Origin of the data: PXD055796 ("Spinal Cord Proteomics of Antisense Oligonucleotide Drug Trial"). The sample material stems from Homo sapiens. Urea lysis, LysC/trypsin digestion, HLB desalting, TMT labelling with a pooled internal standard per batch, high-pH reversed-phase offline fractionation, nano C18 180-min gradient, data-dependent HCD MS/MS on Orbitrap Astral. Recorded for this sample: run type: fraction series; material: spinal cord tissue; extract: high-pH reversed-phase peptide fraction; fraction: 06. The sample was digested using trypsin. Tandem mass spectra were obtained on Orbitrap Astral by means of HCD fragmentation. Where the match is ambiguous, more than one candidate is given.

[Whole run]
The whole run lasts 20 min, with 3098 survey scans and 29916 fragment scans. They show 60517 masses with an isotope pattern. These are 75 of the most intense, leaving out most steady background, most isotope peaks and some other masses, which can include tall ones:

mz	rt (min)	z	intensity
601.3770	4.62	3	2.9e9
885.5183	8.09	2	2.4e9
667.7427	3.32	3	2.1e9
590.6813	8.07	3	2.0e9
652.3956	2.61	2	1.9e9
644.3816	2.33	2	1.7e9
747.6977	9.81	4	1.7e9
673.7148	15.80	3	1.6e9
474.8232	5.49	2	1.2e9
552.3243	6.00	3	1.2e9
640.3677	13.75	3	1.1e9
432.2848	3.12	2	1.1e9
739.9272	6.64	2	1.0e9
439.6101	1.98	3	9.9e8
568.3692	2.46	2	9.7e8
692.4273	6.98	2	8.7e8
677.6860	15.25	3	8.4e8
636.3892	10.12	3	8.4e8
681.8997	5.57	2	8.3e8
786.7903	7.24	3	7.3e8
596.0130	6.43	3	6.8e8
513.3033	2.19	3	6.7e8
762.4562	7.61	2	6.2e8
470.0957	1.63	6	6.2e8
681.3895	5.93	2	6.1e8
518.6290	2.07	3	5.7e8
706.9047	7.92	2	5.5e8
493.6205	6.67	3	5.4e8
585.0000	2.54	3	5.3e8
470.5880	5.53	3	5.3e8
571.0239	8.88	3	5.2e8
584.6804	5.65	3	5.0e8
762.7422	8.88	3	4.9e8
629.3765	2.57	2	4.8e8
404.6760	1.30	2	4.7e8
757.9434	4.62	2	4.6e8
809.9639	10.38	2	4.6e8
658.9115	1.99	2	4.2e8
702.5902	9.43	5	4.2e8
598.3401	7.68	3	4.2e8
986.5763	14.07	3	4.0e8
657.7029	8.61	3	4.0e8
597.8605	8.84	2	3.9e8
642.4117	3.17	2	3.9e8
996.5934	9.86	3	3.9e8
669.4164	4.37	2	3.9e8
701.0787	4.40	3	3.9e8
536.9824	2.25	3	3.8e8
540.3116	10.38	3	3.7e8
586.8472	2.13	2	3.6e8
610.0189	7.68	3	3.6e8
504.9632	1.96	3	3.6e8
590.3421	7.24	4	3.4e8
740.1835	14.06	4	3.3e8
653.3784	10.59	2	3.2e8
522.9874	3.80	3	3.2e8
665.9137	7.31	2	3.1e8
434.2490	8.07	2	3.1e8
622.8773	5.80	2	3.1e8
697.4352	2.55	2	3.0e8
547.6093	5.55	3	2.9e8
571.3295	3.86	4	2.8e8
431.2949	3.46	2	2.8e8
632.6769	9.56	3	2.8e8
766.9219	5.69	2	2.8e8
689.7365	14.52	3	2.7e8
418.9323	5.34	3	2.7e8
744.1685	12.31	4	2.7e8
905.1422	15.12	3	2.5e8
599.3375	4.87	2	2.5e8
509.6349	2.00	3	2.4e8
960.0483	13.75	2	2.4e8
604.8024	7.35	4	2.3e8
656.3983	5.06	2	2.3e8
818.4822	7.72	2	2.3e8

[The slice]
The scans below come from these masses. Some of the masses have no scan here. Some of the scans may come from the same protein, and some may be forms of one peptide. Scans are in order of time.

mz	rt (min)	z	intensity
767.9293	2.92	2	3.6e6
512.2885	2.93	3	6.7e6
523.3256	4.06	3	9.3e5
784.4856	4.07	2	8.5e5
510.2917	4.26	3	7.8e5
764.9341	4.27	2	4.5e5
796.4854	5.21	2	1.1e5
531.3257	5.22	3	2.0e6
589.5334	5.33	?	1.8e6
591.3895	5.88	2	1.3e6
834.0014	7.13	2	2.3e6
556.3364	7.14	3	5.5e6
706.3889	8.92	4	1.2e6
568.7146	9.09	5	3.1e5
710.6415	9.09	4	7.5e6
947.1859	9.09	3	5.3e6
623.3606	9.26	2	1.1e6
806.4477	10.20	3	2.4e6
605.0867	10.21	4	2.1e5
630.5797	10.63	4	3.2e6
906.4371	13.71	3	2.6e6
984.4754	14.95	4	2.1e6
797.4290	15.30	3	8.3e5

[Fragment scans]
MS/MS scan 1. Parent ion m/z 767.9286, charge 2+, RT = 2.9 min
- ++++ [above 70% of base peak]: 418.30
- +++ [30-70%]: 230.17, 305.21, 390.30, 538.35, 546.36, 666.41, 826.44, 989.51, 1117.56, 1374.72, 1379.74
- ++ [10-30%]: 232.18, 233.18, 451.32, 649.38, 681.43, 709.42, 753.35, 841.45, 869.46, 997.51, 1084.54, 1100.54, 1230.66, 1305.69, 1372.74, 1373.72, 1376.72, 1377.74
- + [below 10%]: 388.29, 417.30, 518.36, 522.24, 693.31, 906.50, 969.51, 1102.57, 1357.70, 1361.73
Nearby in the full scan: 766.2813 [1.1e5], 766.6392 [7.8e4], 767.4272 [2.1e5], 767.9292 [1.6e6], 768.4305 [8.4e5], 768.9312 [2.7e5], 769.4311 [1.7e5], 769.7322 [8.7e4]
Ions assigned:
- 305.21: tag ion
- 390.30: a1
- 418.30: b1
- 451.32: y1
- 518.36: a2
- 538.35: y2
- 546.36: b2
- 649.38: y3-17
- 666.41: y3
- 681.43: a3
- 709.42: b3
- 826.44: y4
- 841.45: a4
- 869.46: b4
- 969.51: a5
- 989.51: y5
- 997.51: b5
- 1084.54: b6
- 1100.54: y6-17
- 1117.56: y6
Ranked matches:
  [+304.2071]-IQYC[+57.0215]QSK[+304.2071] - 99%
From: Aldo-keto reductase family 1 member B1 (AKR1B1, P15121)

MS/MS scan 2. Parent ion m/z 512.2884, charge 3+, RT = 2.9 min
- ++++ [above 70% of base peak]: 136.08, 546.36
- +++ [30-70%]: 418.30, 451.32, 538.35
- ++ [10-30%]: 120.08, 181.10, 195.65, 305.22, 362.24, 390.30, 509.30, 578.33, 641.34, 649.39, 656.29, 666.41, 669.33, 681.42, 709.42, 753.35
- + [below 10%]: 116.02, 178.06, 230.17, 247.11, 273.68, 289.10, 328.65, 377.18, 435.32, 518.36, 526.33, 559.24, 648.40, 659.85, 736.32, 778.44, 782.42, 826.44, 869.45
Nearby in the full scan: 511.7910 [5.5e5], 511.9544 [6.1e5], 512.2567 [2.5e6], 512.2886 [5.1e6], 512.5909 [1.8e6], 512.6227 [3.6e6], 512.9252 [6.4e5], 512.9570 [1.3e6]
The same neutral mass as scan 1, in a different charge state and at about the same time. Shared peaks include that scan's b1, b2, b3, b4, y1, y2, y3 and y4.
Ions assigned:
- 136.08: immonium Y
- 289.10: int(C[+57.0215]Q)
- 305.22: tag ion
- 390.30: a1
- 418.30: b1
- 451.32: y1
- 518.36: a2
- 538.35: y2
- 546.36: b2
- 648.40: y3-18
- 649.39: y3-17
- 666.41: y3
- 681.42: a3
- 709.42: b3
- 826.44: y4
- 869.45: b4
Ranked matches:
  [+304.2071]-IQYC[+57.0215]QSK[+304.2071] - 99%
From: Aldo-keto reductase family 1 member B1 (AKR1B1, P15121)

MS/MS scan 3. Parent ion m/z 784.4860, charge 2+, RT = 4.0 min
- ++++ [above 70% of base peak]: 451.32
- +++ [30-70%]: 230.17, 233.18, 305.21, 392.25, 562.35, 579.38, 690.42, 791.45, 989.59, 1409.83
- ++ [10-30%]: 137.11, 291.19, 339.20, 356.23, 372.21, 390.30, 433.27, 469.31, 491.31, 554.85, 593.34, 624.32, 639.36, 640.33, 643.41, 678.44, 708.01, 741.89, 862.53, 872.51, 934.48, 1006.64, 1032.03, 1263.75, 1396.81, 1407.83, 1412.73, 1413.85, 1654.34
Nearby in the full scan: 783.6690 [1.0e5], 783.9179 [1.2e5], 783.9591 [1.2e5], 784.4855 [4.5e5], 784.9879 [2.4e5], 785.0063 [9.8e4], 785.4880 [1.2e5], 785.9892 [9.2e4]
Ions assigned:
- 305.21: tag ion
- 392.25: b1
- 451.32: y1
- 491.31: b2
- 562.35: b3
- 579.38: y2
- 678.44: y3
- 690.42: b4
- 791.45: b5
- 872.51: b6-18
- 989.59: b7
- 1006.64: y6
Ranked matches:
  [+304.2071]-SVAQTVVQK[+304.2071] - 99%
From: Plakophilin-2 (PKP2, Q99959)

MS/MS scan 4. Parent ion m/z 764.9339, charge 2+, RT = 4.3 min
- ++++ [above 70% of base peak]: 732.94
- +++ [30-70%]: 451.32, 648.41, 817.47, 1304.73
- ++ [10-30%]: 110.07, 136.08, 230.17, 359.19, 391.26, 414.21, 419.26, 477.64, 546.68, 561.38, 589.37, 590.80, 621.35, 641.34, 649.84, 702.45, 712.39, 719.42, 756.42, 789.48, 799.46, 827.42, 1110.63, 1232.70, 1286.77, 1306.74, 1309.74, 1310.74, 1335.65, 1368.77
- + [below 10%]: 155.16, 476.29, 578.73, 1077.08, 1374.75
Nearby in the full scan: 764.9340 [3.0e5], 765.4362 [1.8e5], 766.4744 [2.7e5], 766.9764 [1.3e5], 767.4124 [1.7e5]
Ions assigned:
- 391.26: a1
- 414.21: y4(2+)
- 419.26: b1
- 451.32: y1
- 476.29: b2
- 561.38: a3
- 589.37: b3
- 702.45: b4
- 712.39: y3
- 732.94: precursor-64(2+)
- 756.42: precursor-17(2+)
- 789.48: a5
- 799.46: b5-18
- 817.47: b5
- 827.42: y4
- 1110.63: y7
Ranked matches:
  [+304.2071]-NGLLDM[+15.9949]NK[+304.2071] - 99%
From: ERI1 exoribonuclease 3 (ERI3, O43414)

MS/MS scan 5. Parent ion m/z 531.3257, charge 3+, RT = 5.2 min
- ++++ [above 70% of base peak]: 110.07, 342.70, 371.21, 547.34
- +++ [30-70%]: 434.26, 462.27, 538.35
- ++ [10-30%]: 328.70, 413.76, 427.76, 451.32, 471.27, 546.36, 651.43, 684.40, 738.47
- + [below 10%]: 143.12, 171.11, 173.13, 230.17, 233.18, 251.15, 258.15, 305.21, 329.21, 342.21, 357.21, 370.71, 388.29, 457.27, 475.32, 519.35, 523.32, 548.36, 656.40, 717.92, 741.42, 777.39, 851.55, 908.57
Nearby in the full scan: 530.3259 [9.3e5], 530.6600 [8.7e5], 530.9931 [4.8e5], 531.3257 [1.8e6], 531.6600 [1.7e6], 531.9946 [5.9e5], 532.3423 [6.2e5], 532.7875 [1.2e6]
Ions assigned:
- 110.07: immonium H
- 143.12: int(GL-28)
- 171.11: int(GL)
- 251.15: int(IH)
- 258.15: int(GLS)
- 305.21: tag ion
- 342.70: b3(2+)
- 371.21: b4(2+)
- 427.76: b5(2+)
- 434.26: b1
- 451.32: y1
- 462.27: b6-18(2+)
- 471.27: b6(2+)
- 519.35: a2
- 523.32: y7(2+)
- 538.35: y2
- 547.34: b2
- 651.43: y3
- 656.40: a3
- 684.40: b3
- 738.47: y4
- 741.42: b4
- 851.55: y5
- 908.57: y6
Ranked matches:
  [+304.2071]-EIHGLSLSK[+304.2071] - 99%
From: Complement C4-A (C4A, P0C0L4) (or a close relative)

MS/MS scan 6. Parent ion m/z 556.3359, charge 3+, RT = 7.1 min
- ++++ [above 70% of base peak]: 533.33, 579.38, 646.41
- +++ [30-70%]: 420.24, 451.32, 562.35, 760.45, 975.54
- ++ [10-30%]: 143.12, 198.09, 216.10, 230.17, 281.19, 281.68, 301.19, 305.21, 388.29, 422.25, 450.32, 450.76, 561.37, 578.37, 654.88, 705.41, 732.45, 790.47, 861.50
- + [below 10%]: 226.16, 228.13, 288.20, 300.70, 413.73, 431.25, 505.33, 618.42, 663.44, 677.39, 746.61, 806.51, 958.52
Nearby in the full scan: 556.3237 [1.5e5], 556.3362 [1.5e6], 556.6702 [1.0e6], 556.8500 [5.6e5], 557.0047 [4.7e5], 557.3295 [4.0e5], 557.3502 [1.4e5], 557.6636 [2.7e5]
Ions assigned:
- 198.09: int(NT-18)
- 216.10: int(NT)
- 226.16: y1(2+)
- 228.13: int(LN)
- 281.68: y2-17(2+)
- 305.21: tag ion
- 420.24: b1
- 451.32: y1
- 505.33: a2
- 533.33: b2
- 561.37: y2-18
- 562.35: y2-17
- 579.38: y2
- 618.42: a3
- 646.41: b3
- 732.45: y4-17
- 760.45: b4
- 806.51: y5
- 861.50: b5
- 958.52: b7-17
- 975.54: b7
Ranked matches:
  [+304.2071]-DLLNTGGIQK[+304.2071] - 99%
From: Plakophilin-2 (PKP2, Q99959)

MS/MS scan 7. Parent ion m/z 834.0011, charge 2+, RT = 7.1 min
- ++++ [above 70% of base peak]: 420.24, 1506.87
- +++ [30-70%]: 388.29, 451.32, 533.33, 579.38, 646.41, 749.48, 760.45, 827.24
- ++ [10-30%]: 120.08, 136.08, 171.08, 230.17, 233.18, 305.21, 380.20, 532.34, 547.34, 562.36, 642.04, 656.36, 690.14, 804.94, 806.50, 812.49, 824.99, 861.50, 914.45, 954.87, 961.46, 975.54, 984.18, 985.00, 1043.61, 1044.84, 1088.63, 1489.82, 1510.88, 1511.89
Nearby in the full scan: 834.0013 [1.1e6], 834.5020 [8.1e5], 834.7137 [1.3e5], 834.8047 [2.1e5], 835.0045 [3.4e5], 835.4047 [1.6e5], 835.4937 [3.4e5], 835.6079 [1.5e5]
The same neutral mass as scan 6, at another charge and at about the same time. The peaks in common include scan 6's b2, b3, b4, b5, b7, y1, y2 and y5.
Ions assigned:
- 305.21: tag ion
- 420.24: b1
- 451.32: y1
- 533.33: b2
- 562.36: y2-17
- 579.38: y2
- 646.41: b3
- 749.48: y4
- 760.45: b4
- 806.50: y5
- 824.99: precursor-18(2+)
- 861.50: b5
- 975.54: b7
- 1088.63: b8
Ranked matches:
  [+304.2071]-DLLNTGGIQK[+304.2071] - 99%
From: Plakophilin-2 (PKP2, Q99959)

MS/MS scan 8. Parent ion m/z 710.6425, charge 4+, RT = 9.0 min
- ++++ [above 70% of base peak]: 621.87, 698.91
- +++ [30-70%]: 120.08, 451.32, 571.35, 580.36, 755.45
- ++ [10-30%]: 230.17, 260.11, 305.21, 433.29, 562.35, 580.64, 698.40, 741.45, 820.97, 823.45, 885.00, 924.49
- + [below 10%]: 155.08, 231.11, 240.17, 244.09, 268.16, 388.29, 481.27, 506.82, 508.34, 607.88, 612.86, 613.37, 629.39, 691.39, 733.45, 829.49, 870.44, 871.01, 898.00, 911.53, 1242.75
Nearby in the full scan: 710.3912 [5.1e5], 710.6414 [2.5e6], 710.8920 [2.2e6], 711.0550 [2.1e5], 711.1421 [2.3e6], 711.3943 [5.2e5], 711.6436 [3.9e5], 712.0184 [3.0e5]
Ions assigned:
- 120.08: immonium F
- 155.08: int(PG)
- 244.09: int(NE)
- 260.11: int(MQ)
- 268.16: int(PGI)
- 305.21: tag ion
- 433.29: b2(2+)
- 451.32: y1
- 506.82: b3(2+)
- 562.35: y2-18
- 571.35: b4(2+)
- 580.36: y2
- 612.86: b5-18(2+)
- 613.37: b5-18(2+) isotope
- 621.87: b5(2+)
- 691.39: y3-18
- 698.91: b7(2+)
- 755.45: b8(2+)
- 820.97: b9(2+)
- 823.45: y4
- 885.00: b10(2+)
- 924.49: y5
Ranked matches:
  [+304.2071]-QK[+304.2071]FETPGIMQFTNEEK[+304.2071] - 99%
From: 2-oxoglutarate dehydrogenase complex component E1 (OGDH, Q02218)

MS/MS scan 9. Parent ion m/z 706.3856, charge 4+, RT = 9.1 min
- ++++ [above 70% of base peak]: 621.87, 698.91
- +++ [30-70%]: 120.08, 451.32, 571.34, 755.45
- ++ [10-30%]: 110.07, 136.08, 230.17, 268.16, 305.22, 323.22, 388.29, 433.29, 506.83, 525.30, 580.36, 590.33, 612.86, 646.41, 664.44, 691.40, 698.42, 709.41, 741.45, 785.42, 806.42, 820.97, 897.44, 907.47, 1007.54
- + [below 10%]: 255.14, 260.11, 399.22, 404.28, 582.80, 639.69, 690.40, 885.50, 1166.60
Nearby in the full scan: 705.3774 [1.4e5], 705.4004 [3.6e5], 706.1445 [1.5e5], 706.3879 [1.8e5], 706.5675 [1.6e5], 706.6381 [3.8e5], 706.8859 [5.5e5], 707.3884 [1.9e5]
Against scan 8, this peptide measures about 17.03 Da lighter. The peaks in common include that scan's b3(2+), b4(2+), b5(2+), b7(2+), b8(2+), b9(2+), y1 and y2. Shifted by that mass: that scan's y4 to 806.42, y5 to 907.47.
Ions assigned:
- 120.08: immonium F
- 260.11: int(MQ)
- 268.16: int(PGI)
- 305.22: tag ion
- 433.29: b2(2+)
- 451.32: y1
- 506.83: b3(2+)
- 571.34: b4(2+)
- 580.36: y2
- 582.80: y7-18(2+)
- 612.86: b5-18(2+)
- 621.87: b5(2+)
- 690.40: b7-17(2+)
- 691.40: y3-18
- 698.91: b7(2+)
- 709.41: y3
- 755.45: b8(2+)
- 806.42: y4
- 820.97: b9(2+)
- 897.44: y13-17(2+)
- 907.47: y5
Ranked matches:
  [+304.2071]-QK[+304.2071]FETPGIMQFTN[-17.0265]EEK[+304.2071] - 70%
  other - 30%
From: 2-oxoglutarate dehydrogenase complex component E1 (OGDH, Q02218), if the peptide is right

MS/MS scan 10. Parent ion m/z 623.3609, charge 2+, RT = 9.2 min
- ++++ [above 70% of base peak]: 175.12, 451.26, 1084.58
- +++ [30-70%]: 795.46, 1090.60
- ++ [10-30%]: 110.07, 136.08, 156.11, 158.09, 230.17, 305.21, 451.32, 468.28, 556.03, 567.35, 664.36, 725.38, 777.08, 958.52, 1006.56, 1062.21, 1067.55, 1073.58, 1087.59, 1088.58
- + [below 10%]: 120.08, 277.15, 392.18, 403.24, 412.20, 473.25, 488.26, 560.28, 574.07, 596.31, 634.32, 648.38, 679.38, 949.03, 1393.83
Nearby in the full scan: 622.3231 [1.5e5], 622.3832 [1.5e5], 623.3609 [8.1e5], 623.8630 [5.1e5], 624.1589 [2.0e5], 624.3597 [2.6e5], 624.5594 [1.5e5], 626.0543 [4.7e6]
Ions assigned:
- 136.08: immonium Y
- 158.09: y1-17
- 175.12: y1
- 277.15: int(YL)
- 305.21: tag ion
- 392.18: int(LDY)
- 451.26: y3
- 468.28: b1
- 567.35: b2
- 679.38: y5
- 795.46: b4
- 958.52: b5
Ranked matches:
  [+304.2071]-YVLDYLR - 95%
From: BTB/POZ domain-containing protein KCTD8 (KCTD8, Q6ZWB6)

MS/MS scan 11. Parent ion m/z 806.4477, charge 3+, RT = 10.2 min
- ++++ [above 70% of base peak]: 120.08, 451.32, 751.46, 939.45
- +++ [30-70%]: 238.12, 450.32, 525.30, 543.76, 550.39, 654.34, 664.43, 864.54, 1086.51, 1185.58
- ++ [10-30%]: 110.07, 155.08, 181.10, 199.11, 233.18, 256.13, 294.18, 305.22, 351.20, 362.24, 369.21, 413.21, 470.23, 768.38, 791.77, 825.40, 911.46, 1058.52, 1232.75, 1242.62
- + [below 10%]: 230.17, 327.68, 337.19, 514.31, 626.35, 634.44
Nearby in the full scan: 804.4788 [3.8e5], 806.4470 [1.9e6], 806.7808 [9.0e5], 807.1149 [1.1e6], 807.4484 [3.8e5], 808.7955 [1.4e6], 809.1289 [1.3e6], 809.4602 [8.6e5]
Ions assigned:
- 120.08: immonium F
- 155.08: int(GP)
- 181.10: int(PT-18)
- 199.11: int(PT)
- 238.12: int(GPT-18)
- 256.13: int(GPT)
- 305.22: tag ion
- 362.24: b1
- 369.21: int(GPTI)
- 451.32: y1
- 525.30: b2
- 550.39: y2
- 626.35: a3
- 654.34: b3
- 664.43: y3
- 751.46: y4
- 768.38: b4
- 825.40: b5
- 864.54: y5
- 939.45: b6
- 1058.52: a7
- 1086.51: b7
- 1185.58: b8
- 1232.75: y9
Ranked matches:
  [+304.2071]-GYENGNFVGPTIISNVK[+304.2071] - 90%

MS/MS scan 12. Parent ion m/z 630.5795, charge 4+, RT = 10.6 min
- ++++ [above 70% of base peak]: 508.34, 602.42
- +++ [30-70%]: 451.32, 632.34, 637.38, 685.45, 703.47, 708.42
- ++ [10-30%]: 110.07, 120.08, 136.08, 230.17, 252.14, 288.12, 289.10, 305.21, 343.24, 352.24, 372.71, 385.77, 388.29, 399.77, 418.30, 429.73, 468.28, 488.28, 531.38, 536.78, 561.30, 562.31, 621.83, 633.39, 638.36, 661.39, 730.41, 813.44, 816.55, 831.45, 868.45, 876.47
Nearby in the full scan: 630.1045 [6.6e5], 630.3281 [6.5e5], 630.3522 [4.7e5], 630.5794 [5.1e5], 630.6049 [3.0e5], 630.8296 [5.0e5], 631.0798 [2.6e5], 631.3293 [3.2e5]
Ions assigned:
- 288.12: int(SAE)
- 289.10: int(C[+57.0215]Q)
- 305.21: tag ion
- 418.30: b1
- 451.32: y1
- 508.34: y2
- 531.38: b2
- 602.42: b3
- 637.38: y3
- 685.45: b4-18
- 703.47: b4
- 708.42: y4
- 816.55: b5
- 868.45: y5
Ranked matches:
  [+304.2071]-LLATLC[+57.0215]SAEVC[+57.0215]QC[+57.0215]AEGK[+304.2071] picked at isotope +1 - 99%
From: Complement C4-A (C4A, P0C0L4) (or a close relative)

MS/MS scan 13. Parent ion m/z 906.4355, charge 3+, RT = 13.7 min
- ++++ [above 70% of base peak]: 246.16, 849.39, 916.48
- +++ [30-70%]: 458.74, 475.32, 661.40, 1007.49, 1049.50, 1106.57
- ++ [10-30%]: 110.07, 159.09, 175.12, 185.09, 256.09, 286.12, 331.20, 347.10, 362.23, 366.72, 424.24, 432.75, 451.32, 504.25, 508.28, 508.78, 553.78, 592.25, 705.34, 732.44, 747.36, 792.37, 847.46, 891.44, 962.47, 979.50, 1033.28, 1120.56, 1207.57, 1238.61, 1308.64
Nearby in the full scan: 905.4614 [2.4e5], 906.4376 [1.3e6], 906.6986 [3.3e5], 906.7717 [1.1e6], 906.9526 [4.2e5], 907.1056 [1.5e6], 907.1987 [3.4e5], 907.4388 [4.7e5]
Ions assigned: nothing assigned
Ranked matches: not identified

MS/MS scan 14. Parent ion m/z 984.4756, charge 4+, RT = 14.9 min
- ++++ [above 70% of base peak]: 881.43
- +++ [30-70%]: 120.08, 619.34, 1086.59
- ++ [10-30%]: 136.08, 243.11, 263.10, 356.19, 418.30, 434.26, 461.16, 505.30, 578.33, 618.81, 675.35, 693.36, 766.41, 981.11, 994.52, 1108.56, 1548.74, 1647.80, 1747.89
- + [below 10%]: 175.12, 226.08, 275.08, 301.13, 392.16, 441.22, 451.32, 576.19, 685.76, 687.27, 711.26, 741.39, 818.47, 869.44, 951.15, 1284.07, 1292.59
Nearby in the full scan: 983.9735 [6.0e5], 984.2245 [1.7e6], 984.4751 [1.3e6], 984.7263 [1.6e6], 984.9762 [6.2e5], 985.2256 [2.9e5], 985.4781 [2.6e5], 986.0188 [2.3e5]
Ions assigned:
- 120.08: immonium F
- 136.08: immonium Y
- 175.12: y1
- 243.11: int(NQ)
- 263.10: int(FD)
- 275.08: int(C[+57.0215]N)
- 301.13: int(NW)
- 356.19: int(INQ)
- 434.26: b1
- 461.16: int(C[+57.0215]NW)
- 505.30: b2
- 576.19: int(DC[+57.0215]NW)
- 619.34: b3
- 766.41: b4
- 818.47: y6
- 881.43: b5
- 994.52: b6
- 1086.59: y9
- 1108.56: b7
- 1284.07: y21-17(2+)
- 1292.59: y21(2+)
- 1548.74: y13
- 1647.80: y14
Ranked matches:
  [+304.2071]-EANFDINQLYDC[+57.0215]NWVVVNC[+57.0215]STPGNFFHVLR picked at isotope +2 - 90%
From: 2-oxoglutarate dehydrogenase complex component E1 (OGDH, Q02218)

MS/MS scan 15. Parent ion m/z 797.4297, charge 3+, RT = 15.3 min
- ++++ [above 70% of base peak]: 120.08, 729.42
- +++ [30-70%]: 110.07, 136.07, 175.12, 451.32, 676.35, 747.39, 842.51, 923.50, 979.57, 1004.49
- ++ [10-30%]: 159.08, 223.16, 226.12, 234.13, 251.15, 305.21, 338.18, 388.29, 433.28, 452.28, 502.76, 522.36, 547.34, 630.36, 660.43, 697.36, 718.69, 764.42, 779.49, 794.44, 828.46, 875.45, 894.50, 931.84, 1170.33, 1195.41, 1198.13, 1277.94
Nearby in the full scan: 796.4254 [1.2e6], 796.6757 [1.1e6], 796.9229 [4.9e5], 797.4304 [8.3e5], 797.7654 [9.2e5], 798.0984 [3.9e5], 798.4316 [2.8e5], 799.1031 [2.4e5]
Ions assigned:
- 110.07: immonium H
- 120.08: immonium F
- 175.12: y1
- 223.16: int(LH-28)
- 251.15: int(LH)
- 305.21: tag ion
- 433.28: b1
- 630.36: y5
- 676.35: b3
- 729.42: y6
- 747.39: b4
- 842.51: y7
- 875.45: b5
- 979.57: y8
- 1004.49: b6
Ranked matches:
  [+304.2071]-QQDAQEFFLHLVNLVER - 99%
From: Ubiquitin carboxyl-terminal hydrolase 13 (USP13, Q92995)

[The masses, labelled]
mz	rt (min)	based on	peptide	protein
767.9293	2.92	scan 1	[+304.2071]-IQYC[+57.0215]QSK[+304.2071]	AKR1B1
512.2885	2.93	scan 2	[+304.2071]-IQYC[+57.0215]QSK[+304.2071]	AKR1B1
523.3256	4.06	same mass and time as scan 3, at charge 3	[+304.2071]-SVAQTVVQK[+304.2071]	PKP2
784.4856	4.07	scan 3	[+304.2071]-SVAQTVVQK[+304.2071]	PKP2
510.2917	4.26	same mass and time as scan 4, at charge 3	[+304.2071]-NGLLDM[+15.9949]NK[+304.2071]	ERI3
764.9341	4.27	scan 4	[+304.2071]-NGLLDM[+15.9949]NK[+304.2071]	ERI3
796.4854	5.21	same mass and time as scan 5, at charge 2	[+304.2071]-EIHGLSLSK[+304.2071]	C4A (or a close relative)
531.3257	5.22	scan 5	[+304.2071]-EIHGLSLSK[+304.2071]	C4A (or a close relative)
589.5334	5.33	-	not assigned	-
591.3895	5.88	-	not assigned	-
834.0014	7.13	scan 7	[+304.2071]-DLLNTGGIQK[+304.2071]	PKP2
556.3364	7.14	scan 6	[+304.2071]-DLLNTGGIQK[+304.2071]	PKP2
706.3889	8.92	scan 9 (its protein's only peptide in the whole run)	[+304.2071]-QK[+304.2071]FETPGIMQFTN[-17.0265]EEK[+304.2071] (uncertain)	OGDH, if the peptide is right (rests on one peptide)
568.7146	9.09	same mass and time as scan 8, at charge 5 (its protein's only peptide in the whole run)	[+304.2071]-QK[+304.2071]FETPGIMQFTNEEK[+304.2071]	OGDH (rests on one peptide)
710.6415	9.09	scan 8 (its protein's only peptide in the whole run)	[+304.2071]-QK[+304.2071]FETPGIMQFTNEEK[+304.2071]	OGDH (rests on one peptide)
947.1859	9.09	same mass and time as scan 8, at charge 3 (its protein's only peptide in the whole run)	[+304.2071]-QK[+304.2071]FETPGIMQFTNEEK[+304.2071]	OGDH (rests on one peptide)
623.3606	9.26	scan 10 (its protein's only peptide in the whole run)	[+304.2071]-YVLDYLR	KCTD8 (rests on one peptide)
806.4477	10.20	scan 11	[+304.2071]-GYENGNFVGPTIISNVK[+304.2071]	-
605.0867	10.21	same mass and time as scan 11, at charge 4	[+304.2071]-GYENGNFVGPTIISNVK[+304.2071]	-
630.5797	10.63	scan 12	[+304.2071]-LLATLC[+57.0215]SAEVC[+57.0215]QC[+57.0215]AEGK[+304.2071] picked at isotope +1	C4A (or a close relative)
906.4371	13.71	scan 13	not assigned	-
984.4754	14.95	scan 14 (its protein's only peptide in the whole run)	[+304.2071]-EANFDINQLYDC[+57.0215]NWVVVNC[+57.0215]STPGNFFHVLR picked at isotope +2	OGDH (rests on one peptide)
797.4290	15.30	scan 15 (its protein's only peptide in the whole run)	[+304.2071]-QQDAQEFFLHLVNLVER	USP13 (rests on one peptide)

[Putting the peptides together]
- Scans 3, 6 and 7: 2 peptides of Plakophilin-2 (PKP2, Q99959). These scans cover residues 719-727 and 812-821 of its 881 residues.
- Scans 5 and 12: 2 peptides of Complement C4-A (C4A, P0C0L4). These scans cover residues 807-815 and 1578-1594 of its 1744 residues. Each could also come from a close relative.
- Scans 8 and 14: 2 peptides of 2-oxoglutarate dehydrogenase complex component E1 (OGDH, Q02218). These scans cover residues 236-251 and 814-843 of its 1023 residues. Scan 9 may belong here too.